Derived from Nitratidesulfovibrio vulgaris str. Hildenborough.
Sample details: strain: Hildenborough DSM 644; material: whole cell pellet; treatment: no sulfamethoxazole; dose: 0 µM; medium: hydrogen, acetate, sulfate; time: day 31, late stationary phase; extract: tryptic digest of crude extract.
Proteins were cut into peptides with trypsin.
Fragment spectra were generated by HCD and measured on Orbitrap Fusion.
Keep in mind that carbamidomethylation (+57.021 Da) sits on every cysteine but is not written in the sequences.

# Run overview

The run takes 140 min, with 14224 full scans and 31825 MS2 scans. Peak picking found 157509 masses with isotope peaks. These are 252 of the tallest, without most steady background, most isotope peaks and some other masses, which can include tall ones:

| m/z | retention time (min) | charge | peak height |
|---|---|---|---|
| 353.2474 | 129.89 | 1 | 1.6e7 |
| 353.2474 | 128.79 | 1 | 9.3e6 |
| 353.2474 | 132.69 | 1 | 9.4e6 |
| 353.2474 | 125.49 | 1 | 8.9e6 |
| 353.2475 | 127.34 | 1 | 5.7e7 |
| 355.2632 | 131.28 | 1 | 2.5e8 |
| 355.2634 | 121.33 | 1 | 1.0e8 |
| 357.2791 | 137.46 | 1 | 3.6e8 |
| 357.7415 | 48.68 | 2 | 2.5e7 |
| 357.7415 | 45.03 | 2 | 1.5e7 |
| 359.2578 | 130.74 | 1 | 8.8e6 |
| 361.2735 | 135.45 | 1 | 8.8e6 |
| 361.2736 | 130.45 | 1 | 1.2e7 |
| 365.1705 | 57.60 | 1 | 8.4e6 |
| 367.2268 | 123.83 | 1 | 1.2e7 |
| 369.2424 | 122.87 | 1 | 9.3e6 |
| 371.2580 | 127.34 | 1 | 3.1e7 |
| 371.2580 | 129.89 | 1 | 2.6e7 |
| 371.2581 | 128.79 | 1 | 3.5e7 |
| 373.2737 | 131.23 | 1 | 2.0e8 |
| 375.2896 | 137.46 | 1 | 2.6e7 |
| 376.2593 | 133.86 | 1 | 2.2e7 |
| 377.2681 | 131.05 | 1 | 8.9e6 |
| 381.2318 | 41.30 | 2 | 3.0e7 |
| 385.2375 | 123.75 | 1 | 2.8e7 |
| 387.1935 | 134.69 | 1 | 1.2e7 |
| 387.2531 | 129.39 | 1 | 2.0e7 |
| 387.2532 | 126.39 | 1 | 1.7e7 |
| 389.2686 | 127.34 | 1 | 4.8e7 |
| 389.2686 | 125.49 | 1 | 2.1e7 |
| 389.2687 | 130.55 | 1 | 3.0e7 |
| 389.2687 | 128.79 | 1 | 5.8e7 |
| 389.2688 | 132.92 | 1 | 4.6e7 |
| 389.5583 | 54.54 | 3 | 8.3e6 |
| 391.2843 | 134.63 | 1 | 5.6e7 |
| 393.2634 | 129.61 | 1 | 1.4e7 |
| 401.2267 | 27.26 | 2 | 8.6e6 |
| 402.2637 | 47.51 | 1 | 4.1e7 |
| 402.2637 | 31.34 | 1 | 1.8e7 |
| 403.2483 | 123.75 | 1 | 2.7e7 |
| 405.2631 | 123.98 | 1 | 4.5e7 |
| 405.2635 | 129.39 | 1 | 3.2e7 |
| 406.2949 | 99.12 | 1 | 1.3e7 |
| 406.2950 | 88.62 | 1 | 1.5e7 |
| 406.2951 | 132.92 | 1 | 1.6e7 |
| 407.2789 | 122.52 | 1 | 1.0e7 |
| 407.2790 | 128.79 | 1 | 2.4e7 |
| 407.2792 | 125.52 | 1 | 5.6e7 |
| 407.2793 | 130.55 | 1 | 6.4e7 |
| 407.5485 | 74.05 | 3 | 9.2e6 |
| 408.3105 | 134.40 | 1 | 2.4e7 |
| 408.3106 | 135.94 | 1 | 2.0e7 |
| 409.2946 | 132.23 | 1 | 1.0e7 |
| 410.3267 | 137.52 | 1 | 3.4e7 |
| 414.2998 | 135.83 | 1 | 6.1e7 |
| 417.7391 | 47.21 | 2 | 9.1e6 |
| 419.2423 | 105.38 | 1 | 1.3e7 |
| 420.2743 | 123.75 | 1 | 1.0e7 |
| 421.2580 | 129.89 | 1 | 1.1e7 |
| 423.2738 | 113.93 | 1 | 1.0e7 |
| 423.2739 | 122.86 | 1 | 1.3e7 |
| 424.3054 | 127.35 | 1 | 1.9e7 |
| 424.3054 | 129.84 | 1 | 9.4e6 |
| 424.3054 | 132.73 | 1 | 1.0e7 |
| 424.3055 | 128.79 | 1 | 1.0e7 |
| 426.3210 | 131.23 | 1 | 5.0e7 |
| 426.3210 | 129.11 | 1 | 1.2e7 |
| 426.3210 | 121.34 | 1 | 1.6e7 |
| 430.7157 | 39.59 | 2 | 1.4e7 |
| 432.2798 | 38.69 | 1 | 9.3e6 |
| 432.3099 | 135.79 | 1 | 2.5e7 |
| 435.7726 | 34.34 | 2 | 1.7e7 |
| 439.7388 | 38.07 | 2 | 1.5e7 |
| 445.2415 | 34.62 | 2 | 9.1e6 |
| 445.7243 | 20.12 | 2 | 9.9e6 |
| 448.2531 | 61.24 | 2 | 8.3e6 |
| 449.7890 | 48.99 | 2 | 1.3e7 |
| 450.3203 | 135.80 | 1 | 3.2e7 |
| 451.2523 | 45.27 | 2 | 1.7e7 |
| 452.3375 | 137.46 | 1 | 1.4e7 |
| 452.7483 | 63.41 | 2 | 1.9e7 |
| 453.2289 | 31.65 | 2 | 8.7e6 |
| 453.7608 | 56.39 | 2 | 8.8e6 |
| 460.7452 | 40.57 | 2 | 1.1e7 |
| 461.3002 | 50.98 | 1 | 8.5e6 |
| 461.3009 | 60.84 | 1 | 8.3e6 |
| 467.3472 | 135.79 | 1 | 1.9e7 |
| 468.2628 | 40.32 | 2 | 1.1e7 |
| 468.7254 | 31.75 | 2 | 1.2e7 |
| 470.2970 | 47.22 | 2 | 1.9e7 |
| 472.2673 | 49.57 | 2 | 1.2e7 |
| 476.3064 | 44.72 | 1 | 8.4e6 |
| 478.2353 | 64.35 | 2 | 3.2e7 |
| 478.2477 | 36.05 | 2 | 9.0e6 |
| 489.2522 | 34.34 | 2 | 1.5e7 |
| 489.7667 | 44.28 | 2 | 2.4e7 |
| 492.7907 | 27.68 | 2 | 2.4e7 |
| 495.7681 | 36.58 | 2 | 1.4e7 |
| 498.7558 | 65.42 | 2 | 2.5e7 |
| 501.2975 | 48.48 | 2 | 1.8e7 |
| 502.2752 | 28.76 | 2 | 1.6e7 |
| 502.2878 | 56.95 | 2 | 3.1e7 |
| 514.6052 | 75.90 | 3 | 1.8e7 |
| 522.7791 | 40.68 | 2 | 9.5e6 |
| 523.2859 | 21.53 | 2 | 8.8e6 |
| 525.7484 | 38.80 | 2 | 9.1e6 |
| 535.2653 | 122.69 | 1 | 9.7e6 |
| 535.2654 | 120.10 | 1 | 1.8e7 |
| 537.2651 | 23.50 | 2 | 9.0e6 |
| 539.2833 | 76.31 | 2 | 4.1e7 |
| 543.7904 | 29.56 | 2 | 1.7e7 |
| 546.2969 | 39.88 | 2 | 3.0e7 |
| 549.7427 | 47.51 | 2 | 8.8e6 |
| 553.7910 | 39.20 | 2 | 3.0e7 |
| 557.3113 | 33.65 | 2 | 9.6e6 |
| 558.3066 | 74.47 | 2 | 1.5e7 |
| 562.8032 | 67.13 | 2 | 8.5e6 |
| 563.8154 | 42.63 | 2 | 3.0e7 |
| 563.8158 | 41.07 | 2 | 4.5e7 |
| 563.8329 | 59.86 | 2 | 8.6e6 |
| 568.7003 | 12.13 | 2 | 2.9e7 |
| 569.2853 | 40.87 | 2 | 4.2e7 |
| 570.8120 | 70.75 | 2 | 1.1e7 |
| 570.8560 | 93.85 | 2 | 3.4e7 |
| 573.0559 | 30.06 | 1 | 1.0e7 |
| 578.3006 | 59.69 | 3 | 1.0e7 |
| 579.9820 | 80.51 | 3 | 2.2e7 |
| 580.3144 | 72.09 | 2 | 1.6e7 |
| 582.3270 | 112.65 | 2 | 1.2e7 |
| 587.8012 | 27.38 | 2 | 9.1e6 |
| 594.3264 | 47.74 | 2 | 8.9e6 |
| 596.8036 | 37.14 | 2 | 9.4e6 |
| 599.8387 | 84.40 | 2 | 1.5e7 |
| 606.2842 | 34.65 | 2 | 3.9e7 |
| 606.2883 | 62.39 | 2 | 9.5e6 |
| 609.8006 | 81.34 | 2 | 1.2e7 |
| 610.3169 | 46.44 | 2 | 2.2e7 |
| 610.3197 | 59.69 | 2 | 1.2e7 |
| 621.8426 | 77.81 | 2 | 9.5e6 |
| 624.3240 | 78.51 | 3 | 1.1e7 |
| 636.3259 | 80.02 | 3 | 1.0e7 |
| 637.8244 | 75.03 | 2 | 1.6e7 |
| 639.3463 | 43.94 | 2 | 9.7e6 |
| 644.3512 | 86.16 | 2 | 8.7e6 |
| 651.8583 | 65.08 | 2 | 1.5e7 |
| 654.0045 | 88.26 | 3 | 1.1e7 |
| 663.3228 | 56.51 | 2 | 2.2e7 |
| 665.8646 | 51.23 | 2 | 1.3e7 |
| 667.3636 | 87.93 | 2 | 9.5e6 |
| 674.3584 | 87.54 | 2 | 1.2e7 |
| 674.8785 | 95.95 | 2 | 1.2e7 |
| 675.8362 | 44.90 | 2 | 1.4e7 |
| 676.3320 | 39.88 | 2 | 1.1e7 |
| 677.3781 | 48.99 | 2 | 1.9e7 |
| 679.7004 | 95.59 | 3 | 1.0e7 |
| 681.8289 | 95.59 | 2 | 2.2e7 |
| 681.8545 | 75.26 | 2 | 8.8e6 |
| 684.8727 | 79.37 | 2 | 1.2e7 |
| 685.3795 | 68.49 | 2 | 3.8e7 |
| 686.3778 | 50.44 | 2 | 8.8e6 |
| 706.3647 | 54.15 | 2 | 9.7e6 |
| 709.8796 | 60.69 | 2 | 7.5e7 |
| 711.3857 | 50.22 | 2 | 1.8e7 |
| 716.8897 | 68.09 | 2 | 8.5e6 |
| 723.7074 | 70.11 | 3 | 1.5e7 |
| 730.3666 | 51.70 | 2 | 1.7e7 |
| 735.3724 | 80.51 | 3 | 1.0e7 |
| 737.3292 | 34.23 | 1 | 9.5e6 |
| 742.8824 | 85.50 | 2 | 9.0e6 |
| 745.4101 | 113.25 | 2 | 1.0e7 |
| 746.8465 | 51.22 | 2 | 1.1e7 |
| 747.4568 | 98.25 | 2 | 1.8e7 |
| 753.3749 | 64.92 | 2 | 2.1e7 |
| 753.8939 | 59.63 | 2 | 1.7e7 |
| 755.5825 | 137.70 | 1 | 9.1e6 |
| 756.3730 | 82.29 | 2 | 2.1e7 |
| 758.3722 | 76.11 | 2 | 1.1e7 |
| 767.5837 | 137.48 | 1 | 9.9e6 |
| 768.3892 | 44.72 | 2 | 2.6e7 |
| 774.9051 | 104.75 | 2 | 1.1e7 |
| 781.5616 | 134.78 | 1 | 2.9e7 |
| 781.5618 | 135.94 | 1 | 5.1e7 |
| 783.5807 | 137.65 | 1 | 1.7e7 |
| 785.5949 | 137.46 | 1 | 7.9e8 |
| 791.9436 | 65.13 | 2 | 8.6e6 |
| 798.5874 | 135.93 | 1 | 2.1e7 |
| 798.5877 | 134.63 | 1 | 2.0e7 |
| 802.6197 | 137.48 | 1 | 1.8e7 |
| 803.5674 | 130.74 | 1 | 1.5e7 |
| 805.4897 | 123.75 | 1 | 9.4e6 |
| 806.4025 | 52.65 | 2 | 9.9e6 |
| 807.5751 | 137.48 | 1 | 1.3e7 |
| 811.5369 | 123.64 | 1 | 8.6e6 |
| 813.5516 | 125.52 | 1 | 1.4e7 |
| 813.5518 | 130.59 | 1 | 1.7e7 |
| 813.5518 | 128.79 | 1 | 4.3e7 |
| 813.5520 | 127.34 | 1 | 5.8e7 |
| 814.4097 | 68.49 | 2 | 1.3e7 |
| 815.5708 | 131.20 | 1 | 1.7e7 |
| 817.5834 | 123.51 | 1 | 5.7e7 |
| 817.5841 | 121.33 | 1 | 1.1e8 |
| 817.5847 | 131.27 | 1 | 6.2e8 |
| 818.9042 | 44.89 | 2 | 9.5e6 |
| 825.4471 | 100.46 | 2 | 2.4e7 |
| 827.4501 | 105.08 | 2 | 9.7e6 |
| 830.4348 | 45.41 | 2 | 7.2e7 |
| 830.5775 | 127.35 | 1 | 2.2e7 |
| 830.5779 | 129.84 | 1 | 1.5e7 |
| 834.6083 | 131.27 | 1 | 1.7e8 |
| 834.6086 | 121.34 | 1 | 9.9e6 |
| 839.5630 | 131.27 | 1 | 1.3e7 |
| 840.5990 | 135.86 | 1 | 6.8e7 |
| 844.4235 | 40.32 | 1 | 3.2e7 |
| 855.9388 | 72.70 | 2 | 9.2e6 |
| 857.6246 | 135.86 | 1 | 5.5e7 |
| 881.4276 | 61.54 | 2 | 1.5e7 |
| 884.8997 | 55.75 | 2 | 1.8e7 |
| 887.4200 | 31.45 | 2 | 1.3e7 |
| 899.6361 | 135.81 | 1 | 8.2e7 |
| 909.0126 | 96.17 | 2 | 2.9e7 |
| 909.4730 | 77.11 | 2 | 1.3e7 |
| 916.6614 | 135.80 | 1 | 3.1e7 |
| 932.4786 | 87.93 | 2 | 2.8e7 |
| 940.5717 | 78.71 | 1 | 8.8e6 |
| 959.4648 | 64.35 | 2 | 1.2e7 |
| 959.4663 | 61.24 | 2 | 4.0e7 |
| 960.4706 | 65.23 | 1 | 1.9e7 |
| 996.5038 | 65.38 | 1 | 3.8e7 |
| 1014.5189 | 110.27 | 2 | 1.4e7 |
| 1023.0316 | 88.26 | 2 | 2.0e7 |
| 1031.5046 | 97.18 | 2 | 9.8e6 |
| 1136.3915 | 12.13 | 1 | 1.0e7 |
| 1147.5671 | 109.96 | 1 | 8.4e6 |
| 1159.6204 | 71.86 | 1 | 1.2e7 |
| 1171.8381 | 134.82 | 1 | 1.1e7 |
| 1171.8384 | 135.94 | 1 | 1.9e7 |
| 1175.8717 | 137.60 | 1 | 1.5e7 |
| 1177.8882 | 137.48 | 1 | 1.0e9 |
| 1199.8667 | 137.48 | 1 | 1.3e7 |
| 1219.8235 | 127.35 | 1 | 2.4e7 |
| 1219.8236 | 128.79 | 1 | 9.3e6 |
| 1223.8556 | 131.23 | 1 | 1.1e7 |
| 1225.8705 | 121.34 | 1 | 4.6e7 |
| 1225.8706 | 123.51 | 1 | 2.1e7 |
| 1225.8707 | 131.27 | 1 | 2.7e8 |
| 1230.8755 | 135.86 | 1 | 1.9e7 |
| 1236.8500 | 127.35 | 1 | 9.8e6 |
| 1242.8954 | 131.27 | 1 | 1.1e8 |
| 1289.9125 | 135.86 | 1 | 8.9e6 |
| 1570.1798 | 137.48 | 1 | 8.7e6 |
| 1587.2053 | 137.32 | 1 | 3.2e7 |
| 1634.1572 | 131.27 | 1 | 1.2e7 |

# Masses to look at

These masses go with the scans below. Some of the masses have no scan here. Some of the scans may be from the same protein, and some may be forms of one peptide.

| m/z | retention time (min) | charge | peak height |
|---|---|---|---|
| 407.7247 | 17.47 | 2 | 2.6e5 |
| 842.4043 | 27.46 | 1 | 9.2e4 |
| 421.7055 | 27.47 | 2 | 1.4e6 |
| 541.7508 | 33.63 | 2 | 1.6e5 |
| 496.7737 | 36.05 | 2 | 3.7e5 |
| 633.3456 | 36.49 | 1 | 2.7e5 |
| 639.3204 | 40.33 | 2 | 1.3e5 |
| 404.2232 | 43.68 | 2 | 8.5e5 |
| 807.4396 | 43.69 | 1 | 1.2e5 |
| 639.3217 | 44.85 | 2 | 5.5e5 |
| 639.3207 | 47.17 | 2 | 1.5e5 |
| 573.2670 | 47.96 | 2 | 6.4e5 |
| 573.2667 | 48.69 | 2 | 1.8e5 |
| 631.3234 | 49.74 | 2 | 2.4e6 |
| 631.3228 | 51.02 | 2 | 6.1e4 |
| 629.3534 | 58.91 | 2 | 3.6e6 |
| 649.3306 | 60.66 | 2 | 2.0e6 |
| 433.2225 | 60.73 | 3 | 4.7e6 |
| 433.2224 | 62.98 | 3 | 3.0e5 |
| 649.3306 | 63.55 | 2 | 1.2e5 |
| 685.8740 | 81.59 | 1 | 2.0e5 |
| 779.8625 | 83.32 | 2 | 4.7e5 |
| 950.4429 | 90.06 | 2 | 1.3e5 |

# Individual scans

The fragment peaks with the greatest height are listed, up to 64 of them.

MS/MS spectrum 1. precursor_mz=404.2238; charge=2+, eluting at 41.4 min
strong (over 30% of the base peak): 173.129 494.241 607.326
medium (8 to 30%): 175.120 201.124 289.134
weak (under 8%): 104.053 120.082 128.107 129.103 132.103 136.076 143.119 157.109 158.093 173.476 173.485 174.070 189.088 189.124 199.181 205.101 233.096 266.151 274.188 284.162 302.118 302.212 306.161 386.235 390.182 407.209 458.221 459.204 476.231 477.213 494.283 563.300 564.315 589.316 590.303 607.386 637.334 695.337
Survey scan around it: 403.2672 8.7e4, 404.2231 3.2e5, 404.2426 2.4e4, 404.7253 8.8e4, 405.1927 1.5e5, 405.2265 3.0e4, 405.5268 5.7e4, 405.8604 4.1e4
Matches:
1. SLISTMR, probability 0.99
Source protein: Probable membrane transporter protein (DVU_0149, Q72FR4)
Interpreted peaks: a2+ (173.129); y5+ (607.326); y4+ (494.241); b2+ (201.124); y1+ (175.120); y2-NH3+ (289.134); y3+ (407.209); y5-H2O+ (589.316); y4-NH3+ (477.213); y1-NH3+ (158.093); Imm-M (104.053); y2+ (306.161); y3-NH3+ (390.182); internal TM (233.096); y5-NH3+ (590.303); y4-H2O+ (476.231); internal ST (189.088); internal TM-CO (205.101); y1-H2O+ (157.109)

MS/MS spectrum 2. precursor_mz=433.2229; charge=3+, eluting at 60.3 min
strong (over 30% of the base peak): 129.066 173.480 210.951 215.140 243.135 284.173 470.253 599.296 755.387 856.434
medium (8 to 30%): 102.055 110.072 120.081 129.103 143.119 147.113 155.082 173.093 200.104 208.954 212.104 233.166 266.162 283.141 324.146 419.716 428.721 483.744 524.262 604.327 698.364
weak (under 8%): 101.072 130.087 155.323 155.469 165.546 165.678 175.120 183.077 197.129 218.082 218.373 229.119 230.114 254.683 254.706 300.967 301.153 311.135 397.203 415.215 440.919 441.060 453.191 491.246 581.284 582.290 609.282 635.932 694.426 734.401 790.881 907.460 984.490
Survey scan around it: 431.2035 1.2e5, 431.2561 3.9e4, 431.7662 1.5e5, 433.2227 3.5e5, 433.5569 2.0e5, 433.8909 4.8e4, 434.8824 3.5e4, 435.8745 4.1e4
Matches:
1. LEAGATGVEWHK, probability 0.99
Source protein: Probable membrane transporter protein (DVU_0149, Q72FR4)
Interpreted peaks: a2+ (215.140); y6+ (755.387); y2+ (284.173); y7+ (856.434); y4+ (599.296); internal AG (129.066); b2+ (243.135); y3+ (470.253); Imm-H (110.072); internal AT-H2O (155.082); y2-H2O+ (266.162); internal GAT-H2O (212.104); internal AT (173.093); y1-H2O+ (129.103); internal WH (324.146); y9-H2O++ (483.744); y7++ (428.721); Imm-E (102.055); y7-H2O++ (419.716); y5+ (698.364); internal AGA (200.104); y1+ (147.113); y1-NH3+ (130.087); b7-H2O+ (582.290); y9+ (984.490); y4-H2O+ (581.284); internal VE (229.119); internal EWH (453.191); internal GAT (230.114); internal AGAT (301.153); internal AG-CO (101.072)

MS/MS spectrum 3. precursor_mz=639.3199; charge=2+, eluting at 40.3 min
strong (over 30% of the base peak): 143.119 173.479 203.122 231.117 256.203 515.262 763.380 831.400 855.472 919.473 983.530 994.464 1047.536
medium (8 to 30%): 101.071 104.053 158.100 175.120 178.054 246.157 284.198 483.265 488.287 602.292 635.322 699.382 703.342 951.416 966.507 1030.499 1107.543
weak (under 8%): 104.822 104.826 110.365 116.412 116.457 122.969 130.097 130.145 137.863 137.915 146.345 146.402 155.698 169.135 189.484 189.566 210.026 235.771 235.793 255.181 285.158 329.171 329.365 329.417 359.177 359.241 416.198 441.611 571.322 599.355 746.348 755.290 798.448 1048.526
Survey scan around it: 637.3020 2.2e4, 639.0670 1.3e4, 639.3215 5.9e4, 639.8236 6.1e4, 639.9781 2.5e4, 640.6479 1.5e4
Matches:
1. MVQGVQM[Oxidation]ELAR, probability 0.99
Source protein: Probable membrane transporter protein (DVU_0149, Q72FR4)
Interpreted peaks: a2+ (203.122); y8+ (919.473); y8-CH4SO+ (855.472); y6+ (763.380); y9+ (1047.536); y9-CH4SO+ (983.530); b5+ (515.262); b2+ (231.117); Imm-Q (101.071); y9-NH3+ (1030.499); y1+ (175.120); y6-CH4SO+ (699.382); y5+ (635.322); y4+ (488.287); y2+ (246.157); Imm-M (104.053); y3+ (359.241); b4+ (416.198); y7-CH4SO+ (798.448); y6-NH3+ (746.348); internal VQG (285.158); y5-CH4SO+ (571.322); b3+ (359.177)

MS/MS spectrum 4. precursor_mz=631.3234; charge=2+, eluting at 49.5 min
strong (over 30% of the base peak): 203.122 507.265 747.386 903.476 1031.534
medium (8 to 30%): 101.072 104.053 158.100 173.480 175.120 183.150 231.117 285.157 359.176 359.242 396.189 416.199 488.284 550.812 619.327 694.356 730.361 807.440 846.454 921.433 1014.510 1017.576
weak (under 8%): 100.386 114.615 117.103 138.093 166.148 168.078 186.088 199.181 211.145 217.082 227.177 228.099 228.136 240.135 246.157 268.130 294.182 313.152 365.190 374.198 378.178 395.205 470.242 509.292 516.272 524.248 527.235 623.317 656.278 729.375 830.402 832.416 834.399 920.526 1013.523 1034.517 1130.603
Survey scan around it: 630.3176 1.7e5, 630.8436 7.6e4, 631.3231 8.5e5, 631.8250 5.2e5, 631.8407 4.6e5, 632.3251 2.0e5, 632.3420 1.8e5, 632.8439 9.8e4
Relative to scan 3, this peptide measures about 15.99 Da lighter. The peaks in common include scan 3's b2+, b3+, b4+, y1+, y2+, y3+ and y4+. Shifted by that mass: scan 3's y5+ to 619.327, y6+ to 747.386, y8+ to 903.476, y9+ to 1031.534.
Matches:
1. MVQGVQMELAR, probability 0.99
Source protein: Probable membrane transporter protein (DVU_0149, Q72FR4)
Interpreted peaks: y8+ (903.476); y9+ (1031.534); a2+ (203.122); y6+ (747.386); y9-H2O++ (507.265); y5+ (619.327); y9-NH3+ (1014.510); Imm-Q (101.072); y7+ (846.454); b2+ (231.117); internal VQG (285.157); y4+ (488.284); Imm-M (104.053); y1+ (175.120); y6-NH3+ (730.361); y3+ (359.242); b4+ (416.199); b3+ (359.176); y6-H2O+ (729.375); y2+ (246.157); y10+ (1130.603); internal VQ (228.136); internal QG (186.088); y9-H2O+ (1013.523); y9++ (516.272); y6++ (374.198); y6-H2O++ (365.190)
Likely also present: GSTPIIAVEYGR/2 at m/z 631.84, with y3+ (395.205); y4+ (524.248); y5+ (623.317); y6+ (694.356); y7+ (807.440); y8+ (920.526); y9+ (1017.576)

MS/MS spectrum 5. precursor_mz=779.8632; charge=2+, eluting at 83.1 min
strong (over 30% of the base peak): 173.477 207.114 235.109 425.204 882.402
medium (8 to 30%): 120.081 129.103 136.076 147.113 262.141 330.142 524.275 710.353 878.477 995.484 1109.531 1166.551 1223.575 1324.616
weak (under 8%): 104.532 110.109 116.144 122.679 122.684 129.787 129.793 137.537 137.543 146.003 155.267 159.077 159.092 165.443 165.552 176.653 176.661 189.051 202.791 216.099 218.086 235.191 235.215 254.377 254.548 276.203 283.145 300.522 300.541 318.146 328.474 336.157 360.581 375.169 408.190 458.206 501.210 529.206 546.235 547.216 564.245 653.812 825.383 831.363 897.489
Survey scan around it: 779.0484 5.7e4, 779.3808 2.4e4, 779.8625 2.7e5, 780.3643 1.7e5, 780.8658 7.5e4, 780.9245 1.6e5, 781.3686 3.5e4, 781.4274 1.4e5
Matches:
1. SFTGGNLGDWVYDK, probability 0.99
Source protein: TonB dependent receptor domain protein (DVU_2383, Q729G8)
Interpreted peaks: a2+ (207.114); y7+ (882.402); y3+ (425.204); b2+ (235.109); y5+ (710.353); y11+ (1223.575); y2+ (262.141); y8+ (995.484); y12+ (1324.616); Imm-Y (136.076); Imm-F (120.081); y4+ (524.275); y10+ (1166.551); y9+ (1109.531); y1+ (147.113); y1-H2O+ (129.103); internal TGGN (330.142); y6+ (825.383); internal GDWV (458.206); b3+ (336.157); b6-NH3+ (547.216); internal TG (159.077); y12-H2O++ (653.812); internal TGG (216.099); b9-H2O+ (831.363); b6-H2O+ (546.235); Imm-W (159.092); b4-H2O+ (375.169); b3-H2O+ (318.146); b6+ (564.245)

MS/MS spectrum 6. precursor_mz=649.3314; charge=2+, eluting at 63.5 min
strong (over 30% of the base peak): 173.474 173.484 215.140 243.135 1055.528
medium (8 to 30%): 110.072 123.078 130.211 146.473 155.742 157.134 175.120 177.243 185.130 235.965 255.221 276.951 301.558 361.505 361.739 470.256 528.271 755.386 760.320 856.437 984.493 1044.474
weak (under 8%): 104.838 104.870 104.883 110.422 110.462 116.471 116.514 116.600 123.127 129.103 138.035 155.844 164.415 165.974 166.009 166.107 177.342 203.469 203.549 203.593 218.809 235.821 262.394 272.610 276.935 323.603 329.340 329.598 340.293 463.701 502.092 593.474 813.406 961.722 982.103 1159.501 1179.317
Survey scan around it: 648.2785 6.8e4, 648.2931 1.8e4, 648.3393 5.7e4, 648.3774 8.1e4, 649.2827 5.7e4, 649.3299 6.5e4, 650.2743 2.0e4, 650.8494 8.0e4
Same neutral mass as scan 2, at another charge, but 3 min later. Recurring here: scan 2's b2+, y3+, y6+, y7+ and y9+.
Matches:
1. LEAGATGVEWHK, probability 0.90
Source protein: Probable membrane transporter protein (DVU_0149, Q72FR4)
Interpreted peaks: y10+ (1055.528); a2+ (215.140); b2+ (243.135); Imm-H (110.072); y7+ (856.437); y9+ (984.493); y6+ (755.386); y3+ (470.256); y10++ (528.271); y1-H2O+ (129.103)

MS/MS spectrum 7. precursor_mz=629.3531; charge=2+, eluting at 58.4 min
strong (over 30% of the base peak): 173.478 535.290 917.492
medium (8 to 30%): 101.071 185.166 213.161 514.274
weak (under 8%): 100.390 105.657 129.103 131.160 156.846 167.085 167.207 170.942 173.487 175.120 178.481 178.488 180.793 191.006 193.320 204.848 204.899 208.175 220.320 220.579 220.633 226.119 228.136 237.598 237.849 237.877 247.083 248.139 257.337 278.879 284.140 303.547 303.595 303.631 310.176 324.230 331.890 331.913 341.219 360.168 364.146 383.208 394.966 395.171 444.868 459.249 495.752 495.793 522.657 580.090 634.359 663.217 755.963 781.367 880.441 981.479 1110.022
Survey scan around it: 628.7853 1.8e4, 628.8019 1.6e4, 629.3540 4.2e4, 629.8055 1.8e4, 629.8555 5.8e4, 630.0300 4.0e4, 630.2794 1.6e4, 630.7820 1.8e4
Matches:
1. LVQPWVPQYK, probability 0.99
Source protein: Probable membrane transporter protein (DVU_0149, Q72FR4)
Interpreted peaks: y4+ (535.290); y7+ (917.492); a2+ (185.166); Imm-Q (101.071); b2+ (213.161); y5+ (634.359); y2+ (310.176); b3+ (341.219); y7++ (459.249); internal PWV (383.208); y1-H2O+ (129.103)

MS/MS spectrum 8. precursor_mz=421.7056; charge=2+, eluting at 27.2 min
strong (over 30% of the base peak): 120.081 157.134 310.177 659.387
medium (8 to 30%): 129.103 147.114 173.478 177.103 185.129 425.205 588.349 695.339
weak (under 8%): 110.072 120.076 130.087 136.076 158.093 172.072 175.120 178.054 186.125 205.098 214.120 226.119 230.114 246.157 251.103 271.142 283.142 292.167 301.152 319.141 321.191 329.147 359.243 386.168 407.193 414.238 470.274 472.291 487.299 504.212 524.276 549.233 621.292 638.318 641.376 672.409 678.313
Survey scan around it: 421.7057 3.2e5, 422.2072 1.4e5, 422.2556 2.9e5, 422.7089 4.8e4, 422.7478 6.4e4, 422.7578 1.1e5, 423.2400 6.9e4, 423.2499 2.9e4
Matches:
1. FGNVDYK, probability 0.99
Source protein: Probable membrane transporter protein (DVU_0149, Q72FR4)
Interpreted peaks: Imm-F (120.081); y2+ (310.177); y6+ (695.339); y1+ (147.114); y1-H2O+ (129.103); y3+ (425.205); a2+ (177.103); internal GN (172.072); b2+ (205.098); y1-NH3+ (130.087); Imm-Y (136.076); internal GNVD (386.168); y5+ (638.318); internal NV-CO (186.125); internal NV (214.120); internal NVD (329.147); y4+ (524.276); internal GNV (271.142); y6-NH3+ (678.313); y2-H2O+ (292.167); y5-NH3+ (621.292); b3+ (319.141); y3-H2O+ (407.193)

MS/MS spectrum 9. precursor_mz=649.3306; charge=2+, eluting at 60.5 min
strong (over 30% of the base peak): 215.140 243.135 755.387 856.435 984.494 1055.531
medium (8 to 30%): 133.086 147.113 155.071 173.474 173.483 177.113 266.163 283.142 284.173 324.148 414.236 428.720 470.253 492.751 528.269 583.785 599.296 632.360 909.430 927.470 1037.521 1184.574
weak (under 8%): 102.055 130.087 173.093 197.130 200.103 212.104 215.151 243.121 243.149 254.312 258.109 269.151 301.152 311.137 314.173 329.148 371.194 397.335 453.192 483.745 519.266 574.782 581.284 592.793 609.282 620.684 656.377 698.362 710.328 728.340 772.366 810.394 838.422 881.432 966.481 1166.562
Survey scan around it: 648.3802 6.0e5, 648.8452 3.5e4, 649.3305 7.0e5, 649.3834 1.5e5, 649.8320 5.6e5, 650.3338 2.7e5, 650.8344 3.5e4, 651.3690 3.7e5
The same neutral mass as scan 2, at another charge and at about the same time. Shared peaks include scan 2's y2+, y3+, y4+, y5+, y6+, y7+, y7++ and y9+.
Matches:
1. LEAGATGVEWHK, probability 0.99
Source protein: Probable membrane transporter protein (DVU_0149, Q72FR4)
Interpreted peaks: y10+ (1055.531); b2+ (243.135); a2+ (215.140); y9+ (984.494); y7+ (856.435); y6+ (755.387); y2+ (284.173); y3+ (470.253); y10++ (528.269); y8+ (927.470); y4+ (599.296); y7++ (428.720); y10-H2O+ (1037.521); y2-H2O+ (266.163); y9++ (492.751); y11-H2O++ (583.785); y11+ (1184.574); internal WH (324.148); y1+ (147.113); y10-H2O++ (519.266); b3+ (314.173); y5+ (698.362); y1-NH3+ (130.087); y7-H2O+ (838.422); internal AT (173.093); y4-H2O+ (581.284); y9-H2O+ (966.481); internal EWH (453.192); internal AGAT (301.152); internal AGA (200.103); internal EAGA (329.148); y11++ (592.793); y11-H2O+ (1166.562); b4+ (371.194); Imm-E (102.055); y9-H2O++ (483.745); internal EAG (258.109)

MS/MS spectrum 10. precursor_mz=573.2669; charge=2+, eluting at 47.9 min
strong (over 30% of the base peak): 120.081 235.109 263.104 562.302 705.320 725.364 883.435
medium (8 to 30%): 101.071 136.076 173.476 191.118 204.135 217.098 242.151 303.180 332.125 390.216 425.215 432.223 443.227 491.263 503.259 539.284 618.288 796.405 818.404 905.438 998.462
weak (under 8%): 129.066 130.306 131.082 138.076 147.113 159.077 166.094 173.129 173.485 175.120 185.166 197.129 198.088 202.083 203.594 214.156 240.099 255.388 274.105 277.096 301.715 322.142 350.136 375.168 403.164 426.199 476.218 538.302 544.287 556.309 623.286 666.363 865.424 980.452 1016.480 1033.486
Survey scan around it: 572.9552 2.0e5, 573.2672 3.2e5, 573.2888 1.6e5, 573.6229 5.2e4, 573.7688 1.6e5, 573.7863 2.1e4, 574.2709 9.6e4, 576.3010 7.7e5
Matches:
1. FDSAYATWGK, probability 0.99
Source protein: TonB dependent receptor domain protein (DVU_2383, Q729G8)
Interpreted peaks: Imm-F (120.081); y8+ (883.435); a2+ (235.109); b2+ (263.104); y6+ (725.364); y5+ (562.302); y3+ (390.216); y4+ (491.263); y9+ (998.462); y2+ (204.135); y7+ (796.405); b3-H2O+ (332.125); Imm-Y (136.076); b3+ (350.136); y1+ (147.113); b4-H2O+ (403.164); y9-H2O+ (980.452); internal DSA (274.105); internal SA (159.077); y5-H2O+ (544.287); y8-H2O+ (865.424); internal SA-CO (131.082); a3+ (322.142)
Likely also present: QISNLQQSISDAEQR/3 at m/z 572.96, with y1+ (175.120); b2+ (242.151); y2+ (303.180); y3+ (432.223); b4+ (443.227); y4+ (503.259); b5+ (556.309); y5+ (618.288); y6+ (705.320); y7+ (818.404); y8+ (905.438)

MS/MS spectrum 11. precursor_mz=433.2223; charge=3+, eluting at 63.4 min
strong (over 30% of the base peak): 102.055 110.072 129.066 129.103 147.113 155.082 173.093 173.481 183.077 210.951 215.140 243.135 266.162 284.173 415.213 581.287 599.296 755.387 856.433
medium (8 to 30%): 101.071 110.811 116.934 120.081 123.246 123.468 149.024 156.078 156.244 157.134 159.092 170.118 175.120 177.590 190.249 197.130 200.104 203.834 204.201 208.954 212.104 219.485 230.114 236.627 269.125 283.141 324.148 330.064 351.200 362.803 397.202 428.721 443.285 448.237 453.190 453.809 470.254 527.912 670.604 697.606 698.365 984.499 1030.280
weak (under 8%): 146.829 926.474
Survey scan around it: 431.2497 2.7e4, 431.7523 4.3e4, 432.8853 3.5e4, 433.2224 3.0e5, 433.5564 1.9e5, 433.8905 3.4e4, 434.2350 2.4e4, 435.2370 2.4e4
Same neutral mass as scan 9, in a different charge state, but 3 min later. Shared peaks include that scan's y2+, y3+, y4+, y5+, y6+, y7+, y7++ and y9+.
Matches:
1. LEAGATGVEWHK, probability 0.99
Source protein: Probable membrane transporter protein (DVU_0149, Q72FR4)
Interpreted peaks: a2+ (215.140); y6+ (755.387); y2+ (284.173); internal AT-H2O (155.082); Imm-H (110.072); y1-H2O+ (129.103); internal AT (173.093); y4+ (599.296); y2-H2O+ (266.162); b2+ (243.135); y7+ (856.433); y4-H2O+ (581.287); Imm-E (102.055); y1+ (147.113); internal AG (129.066); y3+ (470.254); internal EWH (453.190); internal GAT (230.114); internal WH (324.148); internal GAT-H2O (212.104); y9+ (984.499); y7++ (428.721); y5+ (698.365); internal AGA (200.104); Imm-W (159.092); internal AG-CO (101.071)

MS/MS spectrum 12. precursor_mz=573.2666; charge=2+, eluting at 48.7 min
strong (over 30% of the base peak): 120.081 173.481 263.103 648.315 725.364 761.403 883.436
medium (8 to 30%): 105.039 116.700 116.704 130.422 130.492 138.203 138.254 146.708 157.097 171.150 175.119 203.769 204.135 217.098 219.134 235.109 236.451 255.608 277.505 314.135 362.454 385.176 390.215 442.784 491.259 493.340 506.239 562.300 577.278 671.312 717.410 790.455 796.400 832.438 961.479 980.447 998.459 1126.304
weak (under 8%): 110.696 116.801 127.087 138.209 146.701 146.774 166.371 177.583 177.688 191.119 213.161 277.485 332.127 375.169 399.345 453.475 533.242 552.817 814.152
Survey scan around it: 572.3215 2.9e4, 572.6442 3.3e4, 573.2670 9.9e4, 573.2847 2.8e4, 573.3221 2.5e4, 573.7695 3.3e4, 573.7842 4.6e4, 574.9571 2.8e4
The same precursor as scan 10. The peaks in common include that scan's y2+, y3+, y4+, y5+, y6+, y7+, y8+ and y9+.
Matches:
1. FDSAYATWGK, probability 0.99
Source protein: TonB dependent receptor domain protein (DVU_2383, Q729G8)
Interpreted peaks: Imm-F (120.081); y8+ (883.436); b2+ (263.103); y6+ (725.364); y5+ (562.300); y3+ (390.215); y2+ (204.135); a2+ (235.109); y9+ (998.459); y7+ (796.400); y4+ (491.259); y9-H2O+ (980.447); b3-H2O+ (332.127)

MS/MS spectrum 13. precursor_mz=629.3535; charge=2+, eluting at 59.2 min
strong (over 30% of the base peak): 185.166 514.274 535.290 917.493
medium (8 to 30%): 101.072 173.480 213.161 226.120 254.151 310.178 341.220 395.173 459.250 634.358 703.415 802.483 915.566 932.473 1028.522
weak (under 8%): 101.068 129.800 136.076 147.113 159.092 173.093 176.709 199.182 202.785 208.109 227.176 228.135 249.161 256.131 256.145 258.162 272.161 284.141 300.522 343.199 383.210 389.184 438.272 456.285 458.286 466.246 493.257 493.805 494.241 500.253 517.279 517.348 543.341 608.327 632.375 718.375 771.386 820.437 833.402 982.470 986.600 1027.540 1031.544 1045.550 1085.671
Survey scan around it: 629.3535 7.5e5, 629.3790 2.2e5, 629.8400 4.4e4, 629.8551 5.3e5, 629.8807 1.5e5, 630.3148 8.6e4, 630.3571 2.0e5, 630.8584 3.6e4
Same precursor as scan 7. Recurring here: scan 7's b2+, b3+, y2+, y4+, y5+, y7+ and y7++.
Matches:
1. LVQPWVPQYK, probability 0.99
Source protein: Probable membrane transporter protein (DVU_0149, Q72FR4)
Interpreted peaks: y4+ (535.290); y7+ (917.493); a2+ (185.166); Imm-Q (101.072); b2+ (213.161); y5+ (634.358); b3+ (341.220); y2+ (310.178); y7++ (459.250); internal QP (226.120); y8-NH3+ (1028.522); internal PQY (389.184); y6+ (820.437); internal PW (284.141); internal PWV (383.210); Imm-W (159.092); internal PWVPQY (771.386); b4+ (438.272); internal VQ (228.135); y4-H2O+ (517.279); Imm-Y (136.076); y8+ (1045.550); y1+ (147.113); internal PW-CO (256.145)
Likely also present: ATVALVADTLRK/2 at m/z 629.38, with b2+ (173.093); b3+ (272.161); b4+ (343.199); b5+ (456.285); y4+ (517.348); y5+ (632.375); y6+ (703.415); y7+ (802.483); y8+ (915.566); y9+ (986.600); y10+ (1085.671)

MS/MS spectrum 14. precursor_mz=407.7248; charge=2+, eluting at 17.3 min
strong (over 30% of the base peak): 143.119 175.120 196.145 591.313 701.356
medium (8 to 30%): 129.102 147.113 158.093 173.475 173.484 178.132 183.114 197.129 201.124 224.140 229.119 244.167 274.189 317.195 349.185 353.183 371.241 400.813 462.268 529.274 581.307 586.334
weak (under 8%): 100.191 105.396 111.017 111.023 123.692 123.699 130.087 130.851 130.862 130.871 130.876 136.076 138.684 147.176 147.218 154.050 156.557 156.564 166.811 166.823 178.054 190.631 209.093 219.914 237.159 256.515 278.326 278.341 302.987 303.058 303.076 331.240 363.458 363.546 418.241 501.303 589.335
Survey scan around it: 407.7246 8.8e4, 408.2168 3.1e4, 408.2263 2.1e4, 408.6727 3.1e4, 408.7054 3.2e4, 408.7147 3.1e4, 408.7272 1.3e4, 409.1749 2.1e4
Matches:
1. LDNTPVR, probability 0.95
Source protein: Iron-sulfur cluster-binding protein, putative (DVU_0498, Q72ES1)
Interpreted peaks: y1+ (175.120); y6+ (701.356); a2+ (201.124); y5+ (586.334); y2+ (274.189); y1-NH3+ (158.093); b2+ (229.119); y3+ (371.241)

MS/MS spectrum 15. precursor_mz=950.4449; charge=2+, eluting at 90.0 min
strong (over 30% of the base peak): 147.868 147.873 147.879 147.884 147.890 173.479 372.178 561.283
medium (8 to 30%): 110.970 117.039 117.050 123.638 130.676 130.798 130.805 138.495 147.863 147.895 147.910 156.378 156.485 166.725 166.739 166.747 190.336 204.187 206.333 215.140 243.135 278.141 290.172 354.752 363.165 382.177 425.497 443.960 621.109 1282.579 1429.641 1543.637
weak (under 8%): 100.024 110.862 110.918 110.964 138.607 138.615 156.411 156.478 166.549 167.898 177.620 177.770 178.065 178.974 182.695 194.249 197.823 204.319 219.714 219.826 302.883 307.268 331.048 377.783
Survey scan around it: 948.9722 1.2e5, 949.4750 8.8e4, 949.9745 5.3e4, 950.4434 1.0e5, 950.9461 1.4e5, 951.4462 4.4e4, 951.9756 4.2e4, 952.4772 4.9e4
Matches:
1. LEEVFDSGFLSDGPMTR, probability 0.90
Source protein: Aminotransferase, DegT/DnrJ/EryC1/StrS family (DVU_3005, Q726V1)
Interpreted peaks: y5+ (561.283); b3+ (372.178); y12+ (1282.579); b2+ (243.135); y13+ (1429.641); a2+ (215.140)

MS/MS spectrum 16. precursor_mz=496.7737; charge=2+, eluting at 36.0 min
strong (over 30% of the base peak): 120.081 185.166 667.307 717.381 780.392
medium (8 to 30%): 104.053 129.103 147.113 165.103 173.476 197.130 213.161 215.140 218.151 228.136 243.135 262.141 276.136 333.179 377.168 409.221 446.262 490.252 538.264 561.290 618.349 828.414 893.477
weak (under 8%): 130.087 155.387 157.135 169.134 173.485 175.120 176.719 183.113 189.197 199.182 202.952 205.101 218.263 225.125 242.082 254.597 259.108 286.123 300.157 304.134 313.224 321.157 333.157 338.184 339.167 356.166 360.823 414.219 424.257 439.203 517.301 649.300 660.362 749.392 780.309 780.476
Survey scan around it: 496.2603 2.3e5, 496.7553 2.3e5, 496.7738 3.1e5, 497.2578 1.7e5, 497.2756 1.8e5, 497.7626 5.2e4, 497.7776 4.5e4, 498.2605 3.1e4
Matches:
1. VIIEEAYR, probability 0.99
Source protein: Aminotransferase, DegT/DnrJ/EryC1/StrS family (DVU_3005, Q726V1)
Interpreted peaks: y6+ (780.392); a2+ (185.166); y5+ (667.307); y4+ (538.264); b2+ (213.161); y7+ (893.477); y3+ (409.221); y1+ (175.120); y5-H2O+ (649.300); y2+ (338.184); y2-NH3+ (321.157)
Likely also present: FQGVAIDDK/2 at m/z 496.76, with y1+ (147.113); y2+ (262.141); b2+ (276.136); b3+ (333.157); y3+ (377.168); y4+ (490.252); y5+ (561.290); y6+ (660.362); y7+ (717.381)

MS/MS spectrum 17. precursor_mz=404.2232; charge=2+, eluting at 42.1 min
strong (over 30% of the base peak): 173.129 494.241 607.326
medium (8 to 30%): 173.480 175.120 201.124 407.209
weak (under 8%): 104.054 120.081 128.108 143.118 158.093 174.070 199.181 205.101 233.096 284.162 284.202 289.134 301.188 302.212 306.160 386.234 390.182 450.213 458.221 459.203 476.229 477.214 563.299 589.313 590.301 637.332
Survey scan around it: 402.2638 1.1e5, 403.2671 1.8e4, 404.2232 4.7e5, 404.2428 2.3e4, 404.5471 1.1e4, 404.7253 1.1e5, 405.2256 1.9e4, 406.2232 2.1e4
Same precursor as scan 1. Recurring here: that scan's b2+, y1+, y2+, y3+, y4+ and y5+.
Matches:
1. SLISTMR, probability 0.99
Source protein: Probable membrane transporter protein (DVU_0149, Q72FR4)
Interpreted peaks: a2+ (173.129); y5+ (607.326); y4+ (494.241); b2+ (201.124); y1+ (175.120); y3+ (407.209); y2-NH3+ (289.134); y5-H2O+ (589.313); y1-NH3+ (158.093); y4-NH3+ (477.214); y3-NH3+ (390.182); Imm-M (104.054); y2+ (306.160); internal TM (233.096); y5-NH3+ (590.301); internal TM-CO (205.101); y4-H2O+ (476.229)

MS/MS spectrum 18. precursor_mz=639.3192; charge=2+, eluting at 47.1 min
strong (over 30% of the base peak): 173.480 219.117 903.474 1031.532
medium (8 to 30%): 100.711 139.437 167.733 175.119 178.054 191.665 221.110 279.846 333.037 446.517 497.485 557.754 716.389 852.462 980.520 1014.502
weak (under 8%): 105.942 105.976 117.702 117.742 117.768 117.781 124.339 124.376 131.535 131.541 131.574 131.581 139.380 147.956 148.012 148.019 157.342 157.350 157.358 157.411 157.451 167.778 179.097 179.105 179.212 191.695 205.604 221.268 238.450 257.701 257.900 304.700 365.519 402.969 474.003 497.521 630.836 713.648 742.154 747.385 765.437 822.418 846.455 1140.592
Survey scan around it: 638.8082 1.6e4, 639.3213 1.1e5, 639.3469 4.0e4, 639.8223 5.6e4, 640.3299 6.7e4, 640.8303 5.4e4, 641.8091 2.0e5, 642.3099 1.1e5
Relative to scan 4, this peptide measures about 15.99 Da heavier. Recurring here: scan 4's y1+, y6+, y7+, y8+ and y9+.
Matches:
1. M[Oxidation]VQGVQMELAR, probability 0.99
Source protein: Probable membrane transporter protein (DVU_0149, Q72FR4)
Interpreted peaks: y8+ (903.474); y9+ (1031.532); a2+ (219.117); y9-NH3+ (1014.502); y1+ (175.119); y6+ (747.385); y7+ (846.455)

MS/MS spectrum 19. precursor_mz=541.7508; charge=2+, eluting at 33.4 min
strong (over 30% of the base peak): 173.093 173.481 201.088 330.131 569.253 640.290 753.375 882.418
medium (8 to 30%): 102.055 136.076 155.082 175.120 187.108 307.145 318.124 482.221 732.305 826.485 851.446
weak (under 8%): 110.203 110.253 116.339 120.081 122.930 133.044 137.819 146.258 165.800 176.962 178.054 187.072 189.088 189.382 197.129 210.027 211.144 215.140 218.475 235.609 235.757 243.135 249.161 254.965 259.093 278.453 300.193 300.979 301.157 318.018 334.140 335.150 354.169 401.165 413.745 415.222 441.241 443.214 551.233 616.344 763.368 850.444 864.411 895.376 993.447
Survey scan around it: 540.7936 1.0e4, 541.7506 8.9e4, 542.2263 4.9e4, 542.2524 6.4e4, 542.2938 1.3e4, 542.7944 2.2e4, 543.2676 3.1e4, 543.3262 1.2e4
Matches:
1. AEEIASFCR, probability 0.99
Source protein: Aminotransferase, DegT/DnrJ/EryC1/StrS family (DVU_3005, Q726V1)
Interpreted peaks: y5+ (640.290); b2+ (201.088); y7+ (882.418); y6+ (753.375); y4+ (569.253); a2+ (173.093); b3+ (330.131); y2-NH3+ (318.124); y3+ (482.221); Imm-E (102.055); y1+ (175.120); internal EI-CO (215.140); y7-H2O+ (864.411); internal EE (259.093); b4+ (443.214); y8-H2O+ (993.447); internal EI (243.135); Imm-F (120.081); a4+ (415.222); Imm-C(cam) (133.044); y2+ (335.150)

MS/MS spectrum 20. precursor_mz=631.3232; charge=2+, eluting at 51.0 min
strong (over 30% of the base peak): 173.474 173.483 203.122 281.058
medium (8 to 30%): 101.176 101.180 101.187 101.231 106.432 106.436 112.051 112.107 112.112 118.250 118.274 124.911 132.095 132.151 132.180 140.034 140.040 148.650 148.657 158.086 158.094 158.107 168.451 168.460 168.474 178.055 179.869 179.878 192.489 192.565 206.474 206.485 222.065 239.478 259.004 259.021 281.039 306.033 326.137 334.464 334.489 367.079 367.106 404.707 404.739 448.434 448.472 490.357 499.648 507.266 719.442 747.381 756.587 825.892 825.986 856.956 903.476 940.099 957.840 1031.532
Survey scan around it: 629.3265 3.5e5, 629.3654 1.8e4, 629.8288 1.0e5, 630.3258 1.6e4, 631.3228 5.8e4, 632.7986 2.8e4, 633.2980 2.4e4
The same precursor as scan 4, but 2 min later. The peaks in common include that scan's y6+, y8+ and y9+.
Matches:
1. MVQGVQMELAR, probability 0.90
Source protein: Probable membrane transporter protein (DVU_0149, Q72FR4)
Interpreted peaks: a2+ (203.122); y9-H2O++ (507.266); y9+ (1031.532); y1-NH3+ (158.094); y6+ (747.381); y8+ (903.476)

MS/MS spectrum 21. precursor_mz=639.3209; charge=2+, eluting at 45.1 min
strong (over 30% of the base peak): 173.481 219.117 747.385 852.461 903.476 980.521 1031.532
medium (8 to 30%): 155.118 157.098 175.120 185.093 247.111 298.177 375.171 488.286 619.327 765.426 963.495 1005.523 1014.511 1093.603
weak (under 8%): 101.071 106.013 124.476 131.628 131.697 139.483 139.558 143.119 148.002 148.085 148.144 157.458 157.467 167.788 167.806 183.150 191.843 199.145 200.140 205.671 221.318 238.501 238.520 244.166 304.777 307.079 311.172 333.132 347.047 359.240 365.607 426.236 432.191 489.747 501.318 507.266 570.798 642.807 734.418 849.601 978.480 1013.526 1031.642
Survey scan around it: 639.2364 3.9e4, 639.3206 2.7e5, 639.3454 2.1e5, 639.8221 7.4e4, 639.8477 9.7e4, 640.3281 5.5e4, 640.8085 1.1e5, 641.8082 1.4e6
The same precursor as scan 3, but 5 min later. A modification may sit on another residue here, which would move the fragments between the two sites. The peaks in common include scan 3's y1+, y3+ and y4+.
Matches:
1. M[Oxidation]VQGVQMELAR, probability 0.99
Source protein: Probable membrane transporter protein (DVU_0149, Q72FR4)
Interpreted peaks: y8+ (903.476); y9+ (1031.532); a2+ (219.117); y6+ (747.385); y9-NH3+ (1014.511); y5+ (619.327); b2+ (247.111); b3+ (375.171); y1+ (175.120); y4+ (488.286); y9-H2O++ (507.266); y9-H2O+ (1013.526); Imm-Q (101.071); b4+ (432.191); y3+ (359.240); b3-CH4SO+ (311.172)
Likely also present: SPIQSTYLVNR/2 at m/z 639.35, with b2+ (185.093); b3+ (298.177); b4+ (426.236); y4+ (501.318); y6+ (765.426); y7+ (852.461); y8+ (980.521); y9+ (1093.603)

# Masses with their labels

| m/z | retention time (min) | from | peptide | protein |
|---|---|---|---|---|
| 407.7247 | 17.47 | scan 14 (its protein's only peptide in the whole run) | LDNTPVR | Iron-sulfur cluster-binding protein, putative (Q72ES1) (rests on one peptide) |
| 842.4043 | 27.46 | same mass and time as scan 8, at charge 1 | FGNVDYK | Probable membrane transporter protein (Q72FR4) |
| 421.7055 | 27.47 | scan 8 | FGNVDYK | Probable membrane transporter protein (Q72FR4) |
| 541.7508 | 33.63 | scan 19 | AEEIASFCR | Aminotransferase, DegT/DnrJ/EryC1/StrS family (Q726V1) |
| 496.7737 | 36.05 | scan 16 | VIIEEAYR | Aminotransferase, DegT/DnrJ/EryC1/StrS family (Q726V1) |
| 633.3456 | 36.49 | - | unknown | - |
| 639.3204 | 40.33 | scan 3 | MVQGVQM[Oxidation]ELAR | Probable membrane transporter protein (Q72FR4) |
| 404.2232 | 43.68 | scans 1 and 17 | SLISTMR | Probable membrane transporter protein (Q72FR4) |
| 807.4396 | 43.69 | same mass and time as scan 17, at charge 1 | SLISTMR | Probable membrane transporter protein (Q72FR4) |
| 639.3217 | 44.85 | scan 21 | M[Oxidation]VQGVQMELAR | Probable membrane transporter protein (Q72FR4) |
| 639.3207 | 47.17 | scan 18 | M[Oxidation]VQGVQMELAR | Probable membrane transporter protein (Q72FR4) |
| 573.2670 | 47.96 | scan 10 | FDSAYATWGK | TonB dependent receptor domain protein (Q729G8) |
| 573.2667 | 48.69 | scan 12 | FDSAYATWGK | TonB dependent receptor domain protein (Q729G8) |
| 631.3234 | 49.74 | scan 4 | MVQGVQMELAR | Probable membrane transporter protein (Q72FR4) |
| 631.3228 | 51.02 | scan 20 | MVQGVQMELAR | Probable membrane transporter protein (Q72FR4) |
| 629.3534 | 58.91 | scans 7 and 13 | LVQPWVPQYK | Probable membrane transporter protein (Q72FR4) |
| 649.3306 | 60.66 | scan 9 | LEAGATGVEWHK | Probable membrane transporter protein (Q72FR4) |
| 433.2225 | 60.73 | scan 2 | LEAGATGVEWHK | Probable membrane transporter protein (Q72FR4) |
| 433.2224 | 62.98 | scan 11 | LEAGATGVEWHK | Probable membrane transporter protein (Q72FR4) |
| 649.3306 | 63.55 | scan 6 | LEAGATGVEWHK | Probable membrane transporter protein (Q72FR4) |
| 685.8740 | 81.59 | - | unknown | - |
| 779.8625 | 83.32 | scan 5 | SFTGGNLGDWVYDK | TonB dependent receptor domain protein (Q729G8) |
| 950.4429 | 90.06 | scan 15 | LEEVFDSGFLSDGPMTR | Aminotransferase, DegT/DnrJ/EryC1/StrS family (Q726V1) |

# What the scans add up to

- Scans 1, 2, 3, 4, 6, 7, 8, 9, 11, 13, 17, 18, 20 and 21: 5 peptides of Probable membrane transporter protein (DVU_0149, Q72FR4). These scans cover residues 68-74, 78-84, 153-164, 301-310 and 336-346 of its 350 residues.
- Scans 5, 10 and 12: 2 peptides of TonB dependent receptor domain protein (DVU_2383, Q729G8). These scans cover residues 415-424 and 609-622 of its 875 residues.
- Scans 15, 16 and 19: 3 peptides of Aminotransferase, DegT/DnrJ/EryC1/StrS family (DVU_3005, Q726V1). These scans cover residues 3-10, 17-33 and 133-141 of its 344 residues.